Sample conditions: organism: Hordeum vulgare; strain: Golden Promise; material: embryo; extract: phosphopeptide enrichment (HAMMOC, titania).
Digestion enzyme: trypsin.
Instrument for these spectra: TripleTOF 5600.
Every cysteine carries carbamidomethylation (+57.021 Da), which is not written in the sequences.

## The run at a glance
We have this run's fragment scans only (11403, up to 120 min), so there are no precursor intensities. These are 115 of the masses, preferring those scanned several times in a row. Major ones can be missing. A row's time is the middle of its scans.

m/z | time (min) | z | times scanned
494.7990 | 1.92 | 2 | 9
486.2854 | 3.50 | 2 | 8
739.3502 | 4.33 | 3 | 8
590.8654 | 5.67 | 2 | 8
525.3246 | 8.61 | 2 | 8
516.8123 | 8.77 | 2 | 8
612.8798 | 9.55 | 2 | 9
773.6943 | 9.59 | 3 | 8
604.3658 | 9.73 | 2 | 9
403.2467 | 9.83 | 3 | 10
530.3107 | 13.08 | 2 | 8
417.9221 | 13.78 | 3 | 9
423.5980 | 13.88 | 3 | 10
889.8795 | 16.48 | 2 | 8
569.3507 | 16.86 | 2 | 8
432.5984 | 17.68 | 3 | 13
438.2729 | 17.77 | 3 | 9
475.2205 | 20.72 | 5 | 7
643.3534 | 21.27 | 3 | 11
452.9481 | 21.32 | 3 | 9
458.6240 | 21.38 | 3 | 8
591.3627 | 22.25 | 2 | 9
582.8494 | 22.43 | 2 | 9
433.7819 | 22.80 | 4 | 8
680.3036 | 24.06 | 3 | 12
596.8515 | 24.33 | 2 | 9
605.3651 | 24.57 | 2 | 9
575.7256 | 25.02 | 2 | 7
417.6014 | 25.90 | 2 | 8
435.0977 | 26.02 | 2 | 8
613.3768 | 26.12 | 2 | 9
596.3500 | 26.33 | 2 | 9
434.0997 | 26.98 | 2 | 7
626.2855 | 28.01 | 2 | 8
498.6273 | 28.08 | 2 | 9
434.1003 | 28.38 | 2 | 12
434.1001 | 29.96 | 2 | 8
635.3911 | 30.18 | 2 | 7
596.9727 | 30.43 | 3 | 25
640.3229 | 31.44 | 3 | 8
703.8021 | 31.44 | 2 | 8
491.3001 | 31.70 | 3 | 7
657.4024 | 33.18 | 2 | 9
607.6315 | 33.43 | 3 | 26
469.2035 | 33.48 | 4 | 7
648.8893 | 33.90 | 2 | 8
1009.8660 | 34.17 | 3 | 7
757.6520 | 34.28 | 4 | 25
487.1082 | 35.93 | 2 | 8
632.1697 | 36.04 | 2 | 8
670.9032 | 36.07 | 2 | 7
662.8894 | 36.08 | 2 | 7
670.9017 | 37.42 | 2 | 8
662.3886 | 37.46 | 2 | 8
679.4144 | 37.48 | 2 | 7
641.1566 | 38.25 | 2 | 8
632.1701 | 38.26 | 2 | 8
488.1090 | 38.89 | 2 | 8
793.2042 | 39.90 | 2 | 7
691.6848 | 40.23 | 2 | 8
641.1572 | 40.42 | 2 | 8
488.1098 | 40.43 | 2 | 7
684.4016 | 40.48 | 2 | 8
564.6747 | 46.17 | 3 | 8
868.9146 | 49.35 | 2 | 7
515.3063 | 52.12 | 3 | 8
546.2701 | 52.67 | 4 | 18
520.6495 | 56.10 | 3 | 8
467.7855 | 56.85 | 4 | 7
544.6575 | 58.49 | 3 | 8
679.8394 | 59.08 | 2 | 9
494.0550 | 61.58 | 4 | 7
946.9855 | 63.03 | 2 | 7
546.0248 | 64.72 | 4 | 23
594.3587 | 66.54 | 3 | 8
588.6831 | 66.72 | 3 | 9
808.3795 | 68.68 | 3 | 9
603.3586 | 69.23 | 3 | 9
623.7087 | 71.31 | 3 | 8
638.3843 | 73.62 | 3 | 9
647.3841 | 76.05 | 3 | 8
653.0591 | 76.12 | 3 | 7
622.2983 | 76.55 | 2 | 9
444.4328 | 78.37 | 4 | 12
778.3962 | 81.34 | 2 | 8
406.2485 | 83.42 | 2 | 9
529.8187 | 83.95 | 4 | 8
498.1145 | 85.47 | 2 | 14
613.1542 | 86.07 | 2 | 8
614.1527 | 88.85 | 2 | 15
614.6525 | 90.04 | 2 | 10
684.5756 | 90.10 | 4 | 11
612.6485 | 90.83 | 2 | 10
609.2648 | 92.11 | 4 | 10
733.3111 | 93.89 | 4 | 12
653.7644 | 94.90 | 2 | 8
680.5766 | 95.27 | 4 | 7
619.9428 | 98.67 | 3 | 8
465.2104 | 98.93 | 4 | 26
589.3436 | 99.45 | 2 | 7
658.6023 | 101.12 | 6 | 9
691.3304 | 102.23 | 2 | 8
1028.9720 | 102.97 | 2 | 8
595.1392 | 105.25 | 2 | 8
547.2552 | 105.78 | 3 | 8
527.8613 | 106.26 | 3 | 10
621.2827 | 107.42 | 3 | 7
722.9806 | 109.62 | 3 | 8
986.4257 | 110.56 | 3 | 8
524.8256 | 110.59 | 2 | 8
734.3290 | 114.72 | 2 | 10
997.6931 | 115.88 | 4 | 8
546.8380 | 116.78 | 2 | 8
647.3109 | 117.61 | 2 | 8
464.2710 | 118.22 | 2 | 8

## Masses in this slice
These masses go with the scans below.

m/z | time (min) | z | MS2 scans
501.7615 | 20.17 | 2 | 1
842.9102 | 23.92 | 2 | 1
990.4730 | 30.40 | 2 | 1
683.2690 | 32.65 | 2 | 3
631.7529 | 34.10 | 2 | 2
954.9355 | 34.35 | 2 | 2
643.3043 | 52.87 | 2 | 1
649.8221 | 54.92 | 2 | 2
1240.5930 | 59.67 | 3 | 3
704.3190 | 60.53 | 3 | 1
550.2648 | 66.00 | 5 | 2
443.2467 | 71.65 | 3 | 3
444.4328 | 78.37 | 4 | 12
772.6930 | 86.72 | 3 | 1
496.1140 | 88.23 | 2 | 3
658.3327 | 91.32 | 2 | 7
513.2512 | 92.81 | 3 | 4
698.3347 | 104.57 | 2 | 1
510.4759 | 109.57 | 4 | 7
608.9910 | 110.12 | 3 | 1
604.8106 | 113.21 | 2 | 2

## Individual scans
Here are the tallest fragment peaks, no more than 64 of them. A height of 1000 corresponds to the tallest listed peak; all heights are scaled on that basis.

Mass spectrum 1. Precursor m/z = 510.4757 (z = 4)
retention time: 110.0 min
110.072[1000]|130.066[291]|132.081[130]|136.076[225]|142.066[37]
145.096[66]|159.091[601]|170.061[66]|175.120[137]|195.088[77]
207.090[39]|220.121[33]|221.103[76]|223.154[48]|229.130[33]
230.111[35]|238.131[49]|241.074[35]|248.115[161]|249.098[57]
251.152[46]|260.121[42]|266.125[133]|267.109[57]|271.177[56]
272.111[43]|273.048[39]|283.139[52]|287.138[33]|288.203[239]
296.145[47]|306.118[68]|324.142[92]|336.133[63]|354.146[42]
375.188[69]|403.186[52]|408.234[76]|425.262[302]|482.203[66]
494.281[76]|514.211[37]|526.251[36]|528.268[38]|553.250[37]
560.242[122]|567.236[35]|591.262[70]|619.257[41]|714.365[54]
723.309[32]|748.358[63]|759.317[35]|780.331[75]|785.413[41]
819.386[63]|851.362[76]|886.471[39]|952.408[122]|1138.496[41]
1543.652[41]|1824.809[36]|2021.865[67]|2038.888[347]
Assignments: none
First choice: no peptide assigned

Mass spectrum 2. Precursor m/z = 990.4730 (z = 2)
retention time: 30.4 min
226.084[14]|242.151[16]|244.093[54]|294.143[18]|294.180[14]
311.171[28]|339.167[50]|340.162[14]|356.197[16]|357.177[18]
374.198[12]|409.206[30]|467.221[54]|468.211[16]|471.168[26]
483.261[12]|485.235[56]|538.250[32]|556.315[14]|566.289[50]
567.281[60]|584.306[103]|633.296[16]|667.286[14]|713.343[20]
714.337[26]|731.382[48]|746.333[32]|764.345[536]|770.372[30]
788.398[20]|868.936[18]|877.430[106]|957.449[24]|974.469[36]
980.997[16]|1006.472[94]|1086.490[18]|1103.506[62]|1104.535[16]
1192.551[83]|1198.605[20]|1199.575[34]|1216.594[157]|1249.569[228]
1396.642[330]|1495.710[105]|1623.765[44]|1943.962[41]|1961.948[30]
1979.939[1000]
Assignments: 226.084: b(2)-H2O+; 242.151: IQ internal; 244.093: b(2)+; 294.180: y(2)+; 339.167: b(3)-H2O+; 357.177: b(3)+; 409.206: y(3)+; 467.221: b(4)-H2O+; 468.211: b(4)-NH3+; 471.168: PEED internal; 485.235: b(4)+; 538.250: y(4)+; 566.289: b(5)-H2O+; 567.281: b(5)-NH3+; 584.306: b(5)+; 667.286: y(5)+; 714.337: b(6)-NH3+; 746.333: y(6)-H2O+; 764.345: y(6)+; 788.398: b(7)+; 868.936: y(14)++; 877.430: y(7)+; 957.449: b(8)-NH3+; 974.469: b(8)+; 1006.472: y(8)+; 1086.490: b(9)-NH3+; 1103.506: b(9)+; 1192.551: y(9)+; 1199.575: b(10)-NH3+; 1216.594: b(10)+; 1249.569: y(10)+; 1396.642: y(11)+; 1495.710: y(12)+; 1623.765: y(13)+; 1979.939: precursor+
First choice: ENIQVFGWEIPEEDFK, 0.99

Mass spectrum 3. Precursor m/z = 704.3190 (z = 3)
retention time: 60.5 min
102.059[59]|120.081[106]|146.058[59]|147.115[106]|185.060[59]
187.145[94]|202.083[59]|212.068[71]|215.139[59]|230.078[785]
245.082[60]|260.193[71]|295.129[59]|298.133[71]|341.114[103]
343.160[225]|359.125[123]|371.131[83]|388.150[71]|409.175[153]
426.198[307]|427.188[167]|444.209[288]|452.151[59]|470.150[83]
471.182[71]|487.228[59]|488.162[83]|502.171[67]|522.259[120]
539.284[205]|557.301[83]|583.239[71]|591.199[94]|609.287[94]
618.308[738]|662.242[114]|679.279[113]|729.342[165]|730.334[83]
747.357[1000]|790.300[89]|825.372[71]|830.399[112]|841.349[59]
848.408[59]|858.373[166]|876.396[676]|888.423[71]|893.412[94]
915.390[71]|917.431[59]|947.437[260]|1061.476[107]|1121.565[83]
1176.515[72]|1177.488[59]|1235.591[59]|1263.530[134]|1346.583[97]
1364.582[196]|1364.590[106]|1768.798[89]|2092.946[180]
Assignments: 147.115: y(1)+; 187.145: LT-CO internal; 202.083: a(2)+; 212.068: b(2)-H2O+; 215.139: LT internal; 230.078: b(2)+; 260.193: y(2)+; 343.160: b(3)+; 388.150: SDNA internal; 426.198: b(4)-H2O+; 427.188: b(4)-NH3+; 444.209: b(4)+; 539.284: b(5)-H2O+; 557.301: b(5)+; 618.308: y(6)+; 729.342: b(6)-H2O+; 730.334: b(6)-NH3+; 747.357: b(6)+; 825.372: y(15)-H2O++; 830.399: b(7)-H2O+; 848.408: b(7)+; 858.373: y(8)-H2O+; 876.396: y(8)+; 917.431: b(8)-H2O+; 947.437: y(9)+; 1061.476: y(10)+; 1176.515: y(11)+; 1263.530: y(12)+; 1346.583: b(12)-H2O+; 1364.582: y(13)+; 1364.590: b(12)+; 1768.798: y(16)+
First choice: DNLTLW(+3.99)TSDNAEEGGDEIK, 0.90

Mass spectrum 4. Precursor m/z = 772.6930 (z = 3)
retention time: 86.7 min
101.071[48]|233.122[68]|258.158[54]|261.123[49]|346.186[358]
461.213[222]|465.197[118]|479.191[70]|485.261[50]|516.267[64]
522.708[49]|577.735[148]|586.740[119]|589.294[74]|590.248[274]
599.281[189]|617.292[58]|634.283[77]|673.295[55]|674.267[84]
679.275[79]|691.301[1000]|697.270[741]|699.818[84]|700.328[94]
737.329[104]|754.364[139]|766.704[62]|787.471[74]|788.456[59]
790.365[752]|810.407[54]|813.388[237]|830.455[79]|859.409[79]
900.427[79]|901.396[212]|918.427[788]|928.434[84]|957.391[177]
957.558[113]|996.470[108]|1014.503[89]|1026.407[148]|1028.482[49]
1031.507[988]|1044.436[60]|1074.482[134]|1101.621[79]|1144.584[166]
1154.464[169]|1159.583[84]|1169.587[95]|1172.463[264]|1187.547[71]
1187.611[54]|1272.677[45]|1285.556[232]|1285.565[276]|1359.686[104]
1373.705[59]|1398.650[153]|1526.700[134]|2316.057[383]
Assignments: 101.071: immonium Q; 258.158: b(2)+; 261.123: PY internal; 346.186: y(3)+; 461.213: y(4)+; 479.191: b(8)++; 516.267: y(9)++; 522.708: b(9)++; 577.735: b(10)-H2O++; 586.740: b(10)++; 589.294: PYSQI internal; 590.248: y(5)+; 599.281: b(6)-H3PO4+; 634.283: b(11)-H2O++; 673.295: y(6)-H2O+; 674.267: y(6)-NH3+; 691.301: y(6)+; 697.270: b(6)+; 699.818: b(12)++; 766.704: precursor-H2O+++; 790.365: y(7)+; 810.407: y(14)++; 813.388: b(14)++; 859.409: b(8)-H3PO4+; 900.427: y(8)-H2O+; 901.396: y(8)-NH3+; 918.427: y(8)+; 928.434: b(16)++; 957.391: b(8)+; 1014.503: y(9)-NH3+; 1026.407: b(9)-H2O+; 1031.507: y(9)+; 1074.482: b(10)-H3PO4+; 1144.584: y(10)+; 1154.464: b(10)-H2O+; 1172.463: b(10)+; 1272.677: y(11)+; 1285.556: b(11)+; 1359.686: y(12)+; 1398.650: b(12)+; 1526.700: b(13)+; 2316.057: precursor+
First choice: RTSS(+79.97)ANPYSQILQVTEDGNR, 0.50; RTS(+79.97)SANPYSQILQVTEDGNR, 0.45

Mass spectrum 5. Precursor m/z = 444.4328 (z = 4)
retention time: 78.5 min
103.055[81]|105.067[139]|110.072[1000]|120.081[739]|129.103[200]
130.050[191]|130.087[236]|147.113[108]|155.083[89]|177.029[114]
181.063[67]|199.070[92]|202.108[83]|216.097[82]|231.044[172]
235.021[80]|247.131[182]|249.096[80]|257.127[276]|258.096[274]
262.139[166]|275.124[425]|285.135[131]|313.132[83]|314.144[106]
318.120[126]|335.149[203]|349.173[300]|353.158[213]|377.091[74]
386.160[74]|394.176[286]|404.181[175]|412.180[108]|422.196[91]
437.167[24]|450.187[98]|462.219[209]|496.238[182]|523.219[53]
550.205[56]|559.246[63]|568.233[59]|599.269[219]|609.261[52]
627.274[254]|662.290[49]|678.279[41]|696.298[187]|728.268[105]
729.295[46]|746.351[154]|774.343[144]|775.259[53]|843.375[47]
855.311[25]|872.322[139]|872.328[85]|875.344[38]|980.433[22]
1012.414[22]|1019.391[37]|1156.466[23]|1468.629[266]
Assignments: none
First choice: no confident match

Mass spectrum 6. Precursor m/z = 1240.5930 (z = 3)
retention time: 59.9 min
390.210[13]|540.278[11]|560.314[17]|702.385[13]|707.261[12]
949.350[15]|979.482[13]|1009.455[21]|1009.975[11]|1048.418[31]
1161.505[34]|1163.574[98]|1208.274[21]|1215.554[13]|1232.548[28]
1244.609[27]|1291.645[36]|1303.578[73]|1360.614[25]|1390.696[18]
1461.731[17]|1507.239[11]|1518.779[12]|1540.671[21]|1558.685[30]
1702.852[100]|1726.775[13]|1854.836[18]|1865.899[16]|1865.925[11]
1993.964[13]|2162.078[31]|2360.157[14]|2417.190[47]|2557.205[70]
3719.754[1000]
Assignments: 390.210: y(4)+; 540.278: PSGAVQ internal; 560.314: y(6)+; 702.385: y(8)+; 707.261: b(7)+; 949.350: b(9)+; 979.482: y(11)+; 1009.455: b(21)++; 1048.418: b(10)+; 1161.505: b(11)+; 1163.574: y(13)+; 1232.548: b(12)+; 1244.609: y(28)++; 1291.645: y(14)+; 1303.578: b(13)+; 1360.614: b(14)+; 1390.696: y(15)+; 1461.731: y(16)+; 1507.239: y(33)++; 1518.779: y(17)+; 1540.671: b(16)-H2O+; 1558.685: b(16)+; 1702.852: y(19)+; 1726.775: b(18)+; 1854.836: b(20)+; 1865.925: y(20)+; 1993.964: y(22)+; 2162.078: y(24)+; 2360.157: y(26)+; 2417.190: y(27)+; 2557.205: b(27)+; 3719.754: precursor+
First choice: GGGRS(+79.97)PDNQVLAAGPTPAGAYPSGAVQPSGGYAAAVGGTR, 0.99

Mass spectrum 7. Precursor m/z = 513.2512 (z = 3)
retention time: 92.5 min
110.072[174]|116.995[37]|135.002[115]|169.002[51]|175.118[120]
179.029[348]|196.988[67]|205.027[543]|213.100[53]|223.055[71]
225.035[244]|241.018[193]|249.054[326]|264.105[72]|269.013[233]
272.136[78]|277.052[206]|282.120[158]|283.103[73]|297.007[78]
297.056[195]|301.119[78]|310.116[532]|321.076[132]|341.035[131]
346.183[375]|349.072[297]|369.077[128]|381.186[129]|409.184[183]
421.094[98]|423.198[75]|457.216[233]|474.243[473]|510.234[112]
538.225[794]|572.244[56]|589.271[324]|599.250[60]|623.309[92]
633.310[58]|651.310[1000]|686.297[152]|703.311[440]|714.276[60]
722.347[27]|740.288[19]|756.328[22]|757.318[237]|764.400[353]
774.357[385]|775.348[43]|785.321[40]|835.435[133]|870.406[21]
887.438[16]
Assignments: 110.072: immonium H; 175.118: y(1)+; 282.120: a(3)+; 310.116: b(3)+; 381.186: a(4)+; 409.184: b(4)+; 423.198: GHVE internal; 510.234: a(5)+; 538.225: b(5)+; 651.310: b(6)+; 757.318: y(5)-NH3+; 764.400: b(7)+; 774.357: y(5)+; 870.406: y(6)-NH3+; 887.438: y(6)+
First choice: DGHVEILKY(+79.97)DLR, 0.95

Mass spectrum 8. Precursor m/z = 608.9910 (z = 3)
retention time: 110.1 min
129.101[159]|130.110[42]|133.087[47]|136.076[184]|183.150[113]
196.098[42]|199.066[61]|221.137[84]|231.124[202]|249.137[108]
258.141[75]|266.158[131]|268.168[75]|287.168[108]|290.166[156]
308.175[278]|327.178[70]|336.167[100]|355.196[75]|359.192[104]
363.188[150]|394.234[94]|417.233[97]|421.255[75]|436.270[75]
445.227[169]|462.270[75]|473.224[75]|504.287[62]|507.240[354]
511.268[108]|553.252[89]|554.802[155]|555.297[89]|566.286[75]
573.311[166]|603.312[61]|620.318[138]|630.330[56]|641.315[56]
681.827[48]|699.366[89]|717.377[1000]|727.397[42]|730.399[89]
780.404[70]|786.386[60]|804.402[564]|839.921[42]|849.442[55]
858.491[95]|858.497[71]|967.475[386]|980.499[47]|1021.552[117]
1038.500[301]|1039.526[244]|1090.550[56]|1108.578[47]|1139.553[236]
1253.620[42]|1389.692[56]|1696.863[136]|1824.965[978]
Assignments: 129.101: y(1)-H2O+; 136.076: immonium Y; 249.137: b(2)-NH3+; 258.141: y(2)-H2O+; 266.158: b(2)+; 287.168: b(5)++; 355.196: SPLG internal; 359.192: y(7)++; 363.188: y(3)+; 394.234: b(7)++; 421.255: GIHI internal; 436.270: b(4)+; 445.227: HGIH internal; 507.240: y(5)+; 554.802: b(10)++; 603.312: precursor-NH3+++; 620.318: y(6)+; 699.366: y(7)-H2O+; 717.377: y(7)+; 780.404: y(15)++; 786.386: y(8)-H2O+; 804.402: y(8)+; 839.921: b(16)++; 858.497: b(8)+; 967.475: y(9)+; 1021.552: b(9)+; 1038.500: y(10)+; 1108.578: b(10)+; 1139.553: y(11)+; 1389.692: y(13)+; 1696.863: y(16)+; 1824.965: precursor+
First choice: KHGIHITAYSPLGSSEK, 0.99

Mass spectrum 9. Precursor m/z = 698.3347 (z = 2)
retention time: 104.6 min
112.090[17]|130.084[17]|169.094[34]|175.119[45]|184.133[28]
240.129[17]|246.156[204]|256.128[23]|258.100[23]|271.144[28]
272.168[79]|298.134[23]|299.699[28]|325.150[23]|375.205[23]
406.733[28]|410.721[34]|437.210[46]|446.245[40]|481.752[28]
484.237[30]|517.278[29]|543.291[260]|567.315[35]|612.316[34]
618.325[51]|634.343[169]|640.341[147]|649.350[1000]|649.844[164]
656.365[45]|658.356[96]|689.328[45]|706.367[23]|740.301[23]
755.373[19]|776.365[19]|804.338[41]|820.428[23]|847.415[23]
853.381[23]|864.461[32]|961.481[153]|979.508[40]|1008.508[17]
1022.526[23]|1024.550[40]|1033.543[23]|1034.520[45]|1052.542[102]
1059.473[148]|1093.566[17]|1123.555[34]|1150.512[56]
Assignments: 175.119: y(1)+; 246.156: y(2)+; 375.205: y(3)+; 406.733: y(7)++; 543.291: y(5)+; 649.350: precursor-H3PO4++; 656.365: y(6)+; 689.328: precursor-H2O++; 740.301: b(6)+; 853.381: b(7)+; 1052.542: b(10)-H3PO4+; 1123.555: b(11)-H3PO4+; 1150.512: b(10)+
First choice: TSS(+79.97)IDRIPAEAR, 0.35; T(+79.97)SSIDRIPAEAR, 0.30; TS(+79.97)SIDRIPAEAR, 0.30

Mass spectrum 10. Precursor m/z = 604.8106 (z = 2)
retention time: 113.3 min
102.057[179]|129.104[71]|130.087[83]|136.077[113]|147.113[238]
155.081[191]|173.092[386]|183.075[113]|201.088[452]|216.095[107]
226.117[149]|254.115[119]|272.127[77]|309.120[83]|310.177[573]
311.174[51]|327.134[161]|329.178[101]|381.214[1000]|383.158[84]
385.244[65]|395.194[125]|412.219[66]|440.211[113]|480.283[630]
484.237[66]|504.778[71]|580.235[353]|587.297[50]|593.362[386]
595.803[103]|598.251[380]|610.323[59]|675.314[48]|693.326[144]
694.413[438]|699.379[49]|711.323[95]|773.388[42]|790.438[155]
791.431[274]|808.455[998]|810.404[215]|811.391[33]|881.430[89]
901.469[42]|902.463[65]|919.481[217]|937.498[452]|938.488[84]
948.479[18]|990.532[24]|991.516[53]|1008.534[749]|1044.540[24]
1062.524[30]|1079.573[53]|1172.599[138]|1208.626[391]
Assignments: 129.104: y(1)-H2O+; 130.087: y(1)-NH3+; 136.077: immonium Y; 147.113: y(1)+; 173.092: a(2)+; 183.075: b(2)-H2O+; 201.088: b(2)+; 254.115: b(3)-H2O+; 272.127: b(3)+; 310.177: y(2)+; 381.214: y(3)+; 383.158: b(4)-H2O+; 385.244: TLVA internal; 480.283: y(4)+; 504.778: y(9)++; 593.362: y(5)+; 595.803: precursor-H2O++; 598.251: b(6)-H2O+; 694.413: y(6)+; 711.323: b(7)-H2O+; 790.438: y(7)-H2O+; 791.431: y(7)-NH3+; 808.455: y(7)+; 810.404: b(8)-H2O+; 811.391: b(8)-NH3+; 881.430: b(9)-H2O+; 919.481: y(8)-H2O+; 937.498: y(8)+; 990.532: y(9)-H2O+; 991.516: y(9)-NH3+; 1008.534: y(9)+; 1062.524: b(10)+; 1079.573: y(10)+
First choice: EAAENTLVAYK, 0.99

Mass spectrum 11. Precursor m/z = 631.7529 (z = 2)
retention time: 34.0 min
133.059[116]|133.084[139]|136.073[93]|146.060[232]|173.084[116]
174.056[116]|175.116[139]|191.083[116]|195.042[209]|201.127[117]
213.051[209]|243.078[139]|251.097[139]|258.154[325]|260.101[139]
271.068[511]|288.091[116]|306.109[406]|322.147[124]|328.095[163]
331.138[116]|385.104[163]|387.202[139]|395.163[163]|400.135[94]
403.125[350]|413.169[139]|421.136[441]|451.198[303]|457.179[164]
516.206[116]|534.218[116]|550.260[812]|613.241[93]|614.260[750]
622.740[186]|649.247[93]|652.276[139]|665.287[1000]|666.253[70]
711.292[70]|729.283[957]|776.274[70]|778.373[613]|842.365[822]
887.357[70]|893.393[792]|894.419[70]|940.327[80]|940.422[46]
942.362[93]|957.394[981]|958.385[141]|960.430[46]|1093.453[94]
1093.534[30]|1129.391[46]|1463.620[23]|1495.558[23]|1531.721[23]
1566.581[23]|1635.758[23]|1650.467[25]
Assignments: 136.073: immonium Y; 175.116: y(1)+; 258.154: y(2)-CH4SO+; 306.109: b(2)+; 403.125: b(3)-H2O+; 413.169: y(6)-NH3++; 421.136: b(3)+; 451.198: y(3)+; 516.206: b(4)-H2O+; 534.218: b(4)+; 550.260: y(4)-CH4SO+; 614.260: y(4)+; 622.740: precursor-H2O++; 649.247: b(5)+; 665.287: y(5)-CH4SO+; 729.283: y(5)+; 778.373: y(6)-CH4SO+; 842.365: y(6)+; 893.393: y(7)-CH4SO+; 957.394: y(7)+
First choice: DW(+3.99)DLDYEM(+15.99)R, 0.85

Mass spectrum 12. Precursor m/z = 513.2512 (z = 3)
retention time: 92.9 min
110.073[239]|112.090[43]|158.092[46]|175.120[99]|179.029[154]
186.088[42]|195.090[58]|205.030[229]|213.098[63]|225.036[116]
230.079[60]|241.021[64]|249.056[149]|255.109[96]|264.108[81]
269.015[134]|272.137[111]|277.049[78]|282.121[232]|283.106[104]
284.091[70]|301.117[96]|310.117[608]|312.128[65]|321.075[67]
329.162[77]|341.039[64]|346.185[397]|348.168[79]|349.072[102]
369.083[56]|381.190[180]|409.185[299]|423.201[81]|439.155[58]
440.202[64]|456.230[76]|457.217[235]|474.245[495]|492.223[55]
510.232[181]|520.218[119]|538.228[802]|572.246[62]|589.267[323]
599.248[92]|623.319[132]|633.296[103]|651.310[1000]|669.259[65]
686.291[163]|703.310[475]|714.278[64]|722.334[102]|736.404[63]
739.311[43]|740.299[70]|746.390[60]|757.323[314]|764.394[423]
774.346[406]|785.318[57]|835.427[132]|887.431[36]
Same precursor as scan 7 and at about the same time. Recurring here: scan 7's b(3)+, b(4)+, b(5)+, b(6)+, b(7)+, y(1)+, y(5)+ and y(6)+.
Assignments: 110.073: immonium H; 158.092: y(1)-NH3+; 175.120: y(1)+; 195.090: GH internal; 282.121: a(3)+; 310.117: b(3)+; 381.190: a(4)+; 409.185: b(4)+; 423.201: GHVE internal; 510.232: a(5)+; 520.218: b(5)-H2O+; 538.228: b(5)+; 623.319: a(6)+; 633.296: b(6)-H2O+; 651.310: b(6)+; 736.404: a(7)+; 746.390: b(7)-H2O+; 757.323: y(5)-NH3+; 764.394: b(7)+; 774.346: y(5)+; 887.431: y(6)+
First choice: DGHVEILKY(+79.97)DLR, 0.95

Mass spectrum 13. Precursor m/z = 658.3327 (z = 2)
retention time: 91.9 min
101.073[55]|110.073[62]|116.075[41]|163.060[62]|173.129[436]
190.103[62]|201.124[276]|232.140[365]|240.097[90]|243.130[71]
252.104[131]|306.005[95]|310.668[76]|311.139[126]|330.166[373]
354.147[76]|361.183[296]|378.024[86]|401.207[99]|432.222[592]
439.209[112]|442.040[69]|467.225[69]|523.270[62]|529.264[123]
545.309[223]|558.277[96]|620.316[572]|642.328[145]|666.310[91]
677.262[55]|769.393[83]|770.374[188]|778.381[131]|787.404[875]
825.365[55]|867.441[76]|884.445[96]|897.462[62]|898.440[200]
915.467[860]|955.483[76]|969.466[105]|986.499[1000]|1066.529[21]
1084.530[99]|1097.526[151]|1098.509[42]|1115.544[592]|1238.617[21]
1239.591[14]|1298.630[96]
Assignments: 173.129: a(2)+; 201.124: b(2)+; 232.140: y(2)+; 330.166: b(3)+; 361.183: y(3)+; 401.207: b(4)+; 432.222: y(4)+; 529.264: b(5)+; 545.309: y(5)+; 558.277: y(10)++; 642.328: y(6)-NH3+; 769.393: y(7)-H2O+; 770.374: y(7)-NH3+; 787.404: y(7)+; 884.445: b(8)+; 897.462: y(8)-H2O+; 898.440: y(8)-NH3+; 915.467: y(8)+; 955.483: b(9)+; 969.466: y(9)-NH3+; 986.499: y(9)+; 1066.529: b(10)-H2O+; 1084.530: b(10)+; 1097.526: y(10)-H2O+; 1098.509: y(10)-NH3+; 1115.544: y(10)+
First choice: SLEAQQNLAEGR, 0.99

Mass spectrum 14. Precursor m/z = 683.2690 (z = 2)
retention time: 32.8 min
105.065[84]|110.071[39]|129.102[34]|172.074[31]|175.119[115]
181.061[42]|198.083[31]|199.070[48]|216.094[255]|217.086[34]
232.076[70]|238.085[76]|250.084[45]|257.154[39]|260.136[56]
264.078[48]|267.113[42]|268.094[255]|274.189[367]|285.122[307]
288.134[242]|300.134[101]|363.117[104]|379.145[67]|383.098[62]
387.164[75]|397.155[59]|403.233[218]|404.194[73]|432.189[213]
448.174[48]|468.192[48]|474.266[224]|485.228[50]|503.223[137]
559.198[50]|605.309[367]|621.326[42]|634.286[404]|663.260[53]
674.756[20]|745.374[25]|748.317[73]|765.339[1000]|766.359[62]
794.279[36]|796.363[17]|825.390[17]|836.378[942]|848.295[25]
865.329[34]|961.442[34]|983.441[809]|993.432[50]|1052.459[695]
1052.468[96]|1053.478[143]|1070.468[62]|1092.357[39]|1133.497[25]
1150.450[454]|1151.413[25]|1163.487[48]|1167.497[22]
Assignments: 175.119: y(1)+; 199.070: b(2)-NH3+; 232.076: AC internal; 274.189: y(2)+; 285.122: b(3)-H3PO4+; 363.117: ACM internal; 379.145: FAC internal; 383.098: b(3)+; 403.233: y(3)+; 432.189: b(4)-H3PO4+; 474.266: y(4)+; 503.223: b(5)-H3PO4+; 605.309: y(5)+; 634.286: precursor-H3PO4++; 663.260: b(6)-H3PO4+; 674.756: precursor-NH3++; 748.317: y(6)-NH3+; 765.339: y(6)+; 836.378: y(7)+; 865.329: b(8)-H3PO4+; 983.441: y(8)+; 1052.468: y(9)-H3PO4+; 1092.357: b(9)+; 1150.450: y(9)+
First choice: SQS(+79.97)FACMAEVR, 0.99

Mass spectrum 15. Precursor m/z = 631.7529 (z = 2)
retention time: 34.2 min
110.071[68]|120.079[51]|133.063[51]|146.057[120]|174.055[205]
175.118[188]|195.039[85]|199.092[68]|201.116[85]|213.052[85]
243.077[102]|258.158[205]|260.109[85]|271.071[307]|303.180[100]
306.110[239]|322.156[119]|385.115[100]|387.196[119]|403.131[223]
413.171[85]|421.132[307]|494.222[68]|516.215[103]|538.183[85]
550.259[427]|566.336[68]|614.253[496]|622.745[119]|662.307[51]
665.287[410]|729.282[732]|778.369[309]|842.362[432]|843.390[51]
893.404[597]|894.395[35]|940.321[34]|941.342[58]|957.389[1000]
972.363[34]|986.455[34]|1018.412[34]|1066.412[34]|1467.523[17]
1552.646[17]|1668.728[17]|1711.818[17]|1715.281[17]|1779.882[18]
Same precursor as scan 11 and at about the same time. The peaks in common include that scan's b(3)+, y(1)+, y(4)+, y(5)+, y(6)+ and y(7)+.
Assignments: 175.118: y(1)+; 387.196: y(3)-CH4SO+; 413.171: y(6)-NH3++; 421.132: b(3)+; 550.259: y(4)-CH4SO+; 614.253: y(4)+; 622.745: precursor-H2O++; 665.287: y(5)-CH4SO+; 729.282: y(5)+; 778.369: y(6)-CH4SO+; 842.362: y(6)+; 941.342: b(7)+; 957.389: y(7)+
First choice: DW(+3.99)DLDYEM(+15.99)R, 0.85

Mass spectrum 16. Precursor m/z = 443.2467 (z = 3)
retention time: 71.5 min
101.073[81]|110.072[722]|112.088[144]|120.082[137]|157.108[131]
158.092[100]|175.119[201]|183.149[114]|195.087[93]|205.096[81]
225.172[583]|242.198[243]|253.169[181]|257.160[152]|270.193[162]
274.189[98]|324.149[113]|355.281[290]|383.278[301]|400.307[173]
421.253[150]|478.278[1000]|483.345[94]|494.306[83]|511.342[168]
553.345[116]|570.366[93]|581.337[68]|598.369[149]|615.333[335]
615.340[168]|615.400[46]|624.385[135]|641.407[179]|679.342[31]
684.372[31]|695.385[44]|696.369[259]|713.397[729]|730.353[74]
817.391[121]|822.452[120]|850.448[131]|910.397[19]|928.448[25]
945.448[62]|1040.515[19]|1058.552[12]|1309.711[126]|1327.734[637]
Assignments: 110.072: immonium H; 112.088: immonium R-NH3; 120.082: immonium F; 157.108: y(1)-H2O+; 158.092: y(1)-NH3+; 175.119: y(1)+; 195.087: HG internal; 205.096: GF internal; 242.198: a(2)+; 253.169: b(2)-NH3+; 257.160: y(2)-NH3+; 270.193: b(2)+; 274.189: y(2)+; 355.281: a(3)+; 383.278: b(3)+; 421.253: y(3)+; 478.278: y(4)+; 483.345: a(4)+; 494.306: b(4)-NH3+; 511.342: b(4)+; 581.337: b(5)-NH3+; 598.369: b(5)+; 615.333: y(5)+; 695.385: b(6)-H2O+; 696.369: b(6)-NH3+; 713.397: b(6)+; 730.353: y(6)+; 817.391: y(7)+; 850.448: b(7)+; 945.448: y(8)+; 1040.515: y(9)-H2O+; 1058.552: y(9)+; 1327.734: precursor+
First choice: RIIQSDHGFVR, 0.99

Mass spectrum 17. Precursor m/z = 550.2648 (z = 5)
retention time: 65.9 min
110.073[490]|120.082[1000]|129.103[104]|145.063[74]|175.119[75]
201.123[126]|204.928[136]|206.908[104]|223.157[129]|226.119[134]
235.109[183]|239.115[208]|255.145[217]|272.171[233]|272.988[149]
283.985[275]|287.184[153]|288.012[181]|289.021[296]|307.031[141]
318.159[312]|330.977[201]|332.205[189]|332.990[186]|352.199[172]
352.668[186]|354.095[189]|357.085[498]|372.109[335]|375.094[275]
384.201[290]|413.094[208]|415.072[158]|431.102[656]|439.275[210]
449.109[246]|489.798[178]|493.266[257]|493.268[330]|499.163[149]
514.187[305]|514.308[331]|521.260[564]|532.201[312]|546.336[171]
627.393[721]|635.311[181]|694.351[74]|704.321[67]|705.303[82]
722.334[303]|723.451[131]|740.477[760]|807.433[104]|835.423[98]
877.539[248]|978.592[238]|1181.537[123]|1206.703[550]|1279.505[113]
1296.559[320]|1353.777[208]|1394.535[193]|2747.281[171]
Assignments: 110.073: immonium H; 120.082: immonium F; 175.119: y(1)+; 201.123: SL internal; 239.115: TH internal; 255.145: y(2)-NH3+; 272.171: y(2)+; 287.184: a(3)+; 318.159: b(6)-H3PO4++; 352.199: LTH internal; 384.201: b(4)-H3PO4+; 439.275: y(7)++; 489.798: y(8)++; 514.308: y(4)+; 521.260: b(5)-H3PO4+; 546.336: y(9)++; 627.393: y(5)+; 635.311: b(6)-H3PO4+; 722.334: b(7)-H3PO4+; 723.451: y(6)-NH3+; 740.477: y(6)+; 835.423: b(8)-H3PO4+; 877.539: y(7)+; 978.592: y(8)+; 1181.537: b(12)-H3PO4+; 1206.703: y(10)+; 1279.505: b(12)+; 1296.559: b(13)-H3PO4+; 1353.777: y(11)+; 1394.535: b(13)+; 2747.281: precursor+
First choice: RSAS(+79.97)HNSLSGSDDFDLTHLLNKPR, 0.50; RS(+79.97)ASHNSLSGSDDFDLTHLLNKPR, 0.45

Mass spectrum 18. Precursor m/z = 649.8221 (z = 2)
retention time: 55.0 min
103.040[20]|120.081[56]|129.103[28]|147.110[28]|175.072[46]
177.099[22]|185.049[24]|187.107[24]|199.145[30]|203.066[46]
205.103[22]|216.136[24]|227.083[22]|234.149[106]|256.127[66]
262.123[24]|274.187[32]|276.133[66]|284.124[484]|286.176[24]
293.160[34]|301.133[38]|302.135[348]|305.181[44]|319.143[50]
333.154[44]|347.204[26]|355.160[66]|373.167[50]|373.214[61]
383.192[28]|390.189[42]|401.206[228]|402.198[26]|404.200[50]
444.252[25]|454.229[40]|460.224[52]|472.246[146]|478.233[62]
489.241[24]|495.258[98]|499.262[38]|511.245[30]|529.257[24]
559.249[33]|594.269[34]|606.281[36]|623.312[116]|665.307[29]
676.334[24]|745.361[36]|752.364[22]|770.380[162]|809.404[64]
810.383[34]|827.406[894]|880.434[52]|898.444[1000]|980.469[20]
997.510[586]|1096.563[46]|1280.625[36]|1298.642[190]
Assignments: 120.081: immonium F; 129.103: y(1)-H2O+; 175.072: a(2)+; 187.107: SV internal; 199.145: VV internal; 203.066: b(2)+; 216.136: y(2)-H2O+; 234.149: y(2)+; 276.133: FQ internal; 284.124: b(3)-H2O+; 286.176: SVV internal; 302.135: b(3)+; 305.181: y(3)+; 319.143: QW(+3.99) internal; 333.154: GFQ internal; 383.192: b(4)-H2O+; 401.206: b(4)+; 454.229: b(5)-H2O+; 472.246: b(5)+; 478.233: y(4)-NH3+; 495.258: y(4)+; 499.262: y(9)++; 511.245: b(6)-H2O+; 529.257: b(6)+; 606.281: y(5)-NH3+; 623.312: y(5)+; 676.334: b(7)+; 752.364: y(6)-H2O+; 770.380: y(6)+; 809.404: y(7)-H2O+; 810.383: y(7)-NH3+; 827.406: y(7)+; 880.434: y(8)-H2O+; 898.444: y(8)+; 980.469: y(9)-NH3+; 997.510: y(9)+; 1096.563: y(10)+; 1298.642: precursor+
First choice: DSVVAGFQW(+3.99)ASK, 0.90

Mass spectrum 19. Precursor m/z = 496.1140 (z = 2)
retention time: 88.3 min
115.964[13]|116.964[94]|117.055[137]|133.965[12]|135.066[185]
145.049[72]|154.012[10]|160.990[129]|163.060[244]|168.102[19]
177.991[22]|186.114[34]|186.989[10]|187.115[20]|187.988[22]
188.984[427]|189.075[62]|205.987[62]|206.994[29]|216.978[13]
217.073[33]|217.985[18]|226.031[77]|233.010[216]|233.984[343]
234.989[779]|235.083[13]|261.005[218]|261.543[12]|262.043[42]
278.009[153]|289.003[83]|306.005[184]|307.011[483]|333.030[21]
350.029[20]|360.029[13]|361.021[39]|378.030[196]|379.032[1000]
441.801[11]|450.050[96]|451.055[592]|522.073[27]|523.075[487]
Assignments: none
First choice: no reliable match

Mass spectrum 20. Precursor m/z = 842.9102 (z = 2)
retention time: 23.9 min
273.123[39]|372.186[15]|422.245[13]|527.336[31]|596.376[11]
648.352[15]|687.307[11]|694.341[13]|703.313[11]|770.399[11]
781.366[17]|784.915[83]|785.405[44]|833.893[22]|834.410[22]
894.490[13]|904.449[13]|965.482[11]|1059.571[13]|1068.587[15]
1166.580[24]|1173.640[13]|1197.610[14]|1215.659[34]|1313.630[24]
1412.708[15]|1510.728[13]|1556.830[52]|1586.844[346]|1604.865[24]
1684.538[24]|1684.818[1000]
Assignments: 273.123: b(3)+; 372.186: b(4)+; 527.336: y(4)+; 694.341: y(5)+; 703.313: b(7)-NH3+; 781.366: y(6)+; 833.893: precursor-H2O++; 834.410: precursor-NH3++; 904.449: b(9)+; 965.482: y(8)+; 1068.587: y(10)-H3PO4+; 1166.580: y(10)+; 1215.659: y(11)-H3PO4+; 1313.630: y(11)+; 1412.708: y(12)+; 1510.728: b(14)+; 1684.818: precursor+
First choice: NSAVFSNALSS(+79.97)PVRR, 0.95; NSAVFSNALS(+79.97)SPVRR, 0.05

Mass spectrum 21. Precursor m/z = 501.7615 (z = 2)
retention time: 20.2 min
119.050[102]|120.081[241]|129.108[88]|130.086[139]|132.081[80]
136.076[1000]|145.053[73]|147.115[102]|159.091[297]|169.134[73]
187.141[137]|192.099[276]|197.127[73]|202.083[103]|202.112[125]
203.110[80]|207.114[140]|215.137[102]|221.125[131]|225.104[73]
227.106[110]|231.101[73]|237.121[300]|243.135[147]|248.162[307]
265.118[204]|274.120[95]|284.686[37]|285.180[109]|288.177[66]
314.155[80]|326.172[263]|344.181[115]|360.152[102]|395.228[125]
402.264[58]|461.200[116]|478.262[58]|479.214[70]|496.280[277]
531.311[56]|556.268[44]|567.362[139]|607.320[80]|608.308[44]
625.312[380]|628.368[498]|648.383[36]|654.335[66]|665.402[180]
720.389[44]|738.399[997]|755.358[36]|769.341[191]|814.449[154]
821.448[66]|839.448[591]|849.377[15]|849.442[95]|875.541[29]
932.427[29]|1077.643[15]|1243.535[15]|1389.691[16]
Assignments: 120.081: immonium F; 130.086: y(1)-NH3+; 136.076: immonium Y; 147.115: y(1)+; 197.127: TI-H2O internal; 215.137: TI internal; 237.121: a(2)+; 243.135: IE internal; 248.162: y(2)+; 265.118: b(2)+; 326.172: TIE-H2O internal; 344.181: TIE internal; 395.228: y(3)+; 478.262: y(4)-H2O+; 479.214: ETFT internal; 496.280: y(4)+; 625.312: y(5)+; 720.389: y(6)-H2O+; 738.399: y(6)+; 755.358: b(6)+; 821.448: y(7)-H2O+; 839.448: y(7)+
First choice: YTIETFTK, 0.99

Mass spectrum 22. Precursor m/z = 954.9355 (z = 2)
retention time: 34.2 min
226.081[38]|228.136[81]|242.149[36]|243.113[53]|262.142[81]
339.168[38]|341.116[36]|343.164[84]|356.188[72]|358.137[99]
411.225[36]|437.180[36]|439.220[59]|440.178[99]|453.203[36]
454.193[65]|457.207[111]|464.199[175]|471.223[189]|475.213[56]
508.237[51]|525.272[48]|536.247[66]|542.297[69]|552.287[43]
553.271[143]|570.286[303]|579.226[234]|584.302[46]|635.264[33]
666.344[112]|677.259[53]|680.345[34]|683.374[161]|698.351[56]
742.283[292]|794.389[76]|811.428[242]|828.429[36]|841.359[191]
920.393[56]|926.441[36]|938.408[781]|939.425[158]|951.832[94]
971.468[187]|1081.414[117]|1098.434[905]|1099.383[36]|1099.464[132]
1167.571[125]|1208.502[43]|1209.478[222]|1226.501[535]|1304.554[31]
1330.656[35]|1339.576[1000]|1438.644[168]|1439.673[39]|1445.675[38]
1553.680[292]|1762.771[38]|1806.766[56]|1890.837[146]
Assignments: 228.136: b(2)+; 242.149: LQ internal; 262.142: y(2)+; 339.168: b(3)-NH3+; 343.164: QDV internal; 356.188: b(3)+; 358.137: NQD internal; 453.203: b(4)-H2O+; 454.193: b(4)-NH3+; 457.207: NQDV internal; 464.199: y(4)+; 471.223: b(4)+; 542.297: a(5)+; 552.287: b(5)-H2O+; 553.271: b(5)-NH3+; 570.286: b(5)+; 579.226: y(5)+; 666.344: b(6)-NH3+; 683.374: b(6)+; 742.283: y(6)+; 794.389: b(7)-NH3+; 811.428: b(7)+; 841.359: y(7)+; 920.393: y(8)-H2O+; 938.408: y(8)+; 971.468: b(8)+; 1081.414: y(9)-NH3+; 1098.434: y(9)+; 1167.571: b(10)+; 1208.502: y(10)-H2O+; 1209.478: y(10)-NH3+; 1226.501: y(10)+; 1330.656: b(11)+; 1339.576: y(11)+; 1438.644: y(12)+; 1445.675: b(12)+; 1553.680: y(13)+; 1762.771: b(15)+
First choice: LNQDVLQCPVYDSDDK, 0.99

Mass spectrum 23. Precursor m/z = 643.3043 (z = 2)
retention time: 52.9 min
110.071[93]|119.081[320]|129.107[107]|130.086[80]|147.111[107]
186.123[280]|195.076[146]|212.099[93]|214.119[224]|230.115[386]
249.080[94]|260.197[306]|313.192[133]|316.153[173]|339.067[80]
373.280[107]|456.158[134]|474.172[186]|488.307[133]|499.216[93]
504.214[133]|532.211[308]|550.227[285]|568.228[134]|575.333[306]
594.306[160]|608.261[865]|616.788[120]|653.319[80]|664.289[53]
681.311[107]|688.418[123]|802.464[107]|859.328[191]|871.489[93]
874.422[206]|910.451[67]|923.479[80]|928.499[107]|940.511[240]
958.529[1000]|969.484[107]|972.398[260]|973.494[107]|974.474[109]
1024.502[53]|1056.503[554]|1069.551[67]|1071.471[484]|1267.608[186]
Assignments: 130.086: y(1)-NH3+; 147.111: y(1)+; 212.099: b(2)-H2O+; 230.115: b(2)+; 260.197: y(2)+; 373.280: y(3)+; 488.307: y(4)+; 575.333: y(5)+; 594.306: precursor-H3PO4++; 688.418: y(6)+; 802.464: y(7)+; 871.489: y(8)-H3PO4+; 958.529: y(9)-H3PO4+; 969.484: y(8)+; 1056.503: y(9)+
First choice: TQSS(+79.97)NLSDILK, 0.75; TQS(+79.97)SNLSDILK, 0.25

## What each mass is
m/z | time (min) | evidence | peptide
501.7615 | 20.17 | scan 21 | YTIETFTK
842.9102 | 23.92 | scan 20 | NSAVFSNALSS(+79.97)PVRR (site uncertain)
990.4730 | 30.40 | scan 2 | ENIQVFGWEIPEEDFK
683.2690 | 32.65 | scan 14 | SQS(+79.97)FACMAEVR
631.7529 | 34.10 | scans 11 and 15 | DW(+3.99)DLDYEM(+15.99)R
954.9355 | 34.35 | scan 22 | LNQDVLQCPVYDSDDK
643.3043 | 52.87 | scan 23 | TQSS(+79.97)NLSDILK (site uncertain)
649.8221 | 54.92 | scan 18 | DSVVAGFQW(+3.99)ASK
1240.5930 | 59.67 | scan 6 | GGGRS(+79.97)PDNQVLAAGPTPAGAYPSGAVQPSGGYAAAVGGTR
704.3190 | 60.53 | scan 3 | DNLTLW(+3.99)TSDNAEEGGDEIK
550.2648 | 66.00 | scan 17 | RSAS(+79.97)HNSLSGSDDFDLTHLLNKPR (site uncertain)
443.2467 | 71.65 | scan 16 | RIIQSDHGFVR
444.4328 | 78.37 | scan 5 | unlabelled
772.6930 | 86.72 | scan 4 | RTSS(+79.97)ANPYSQILQVTEDGNR (site uncertain)
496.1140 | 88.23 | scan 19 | unlabelled
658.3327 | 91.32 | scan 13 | SLEAQQNLAEGR
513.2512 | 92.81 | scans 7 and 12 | DGHVEILKY(+79.97)DLR
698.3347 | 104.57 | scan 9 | TSS(+79.97)IDRIPAEAR (site uncertain)
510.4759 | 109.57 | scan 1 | unlabelled
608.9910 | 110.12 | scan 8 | KHGIHITAYSPLGSSEK
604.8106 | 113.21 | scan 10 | EAAENTLVAYK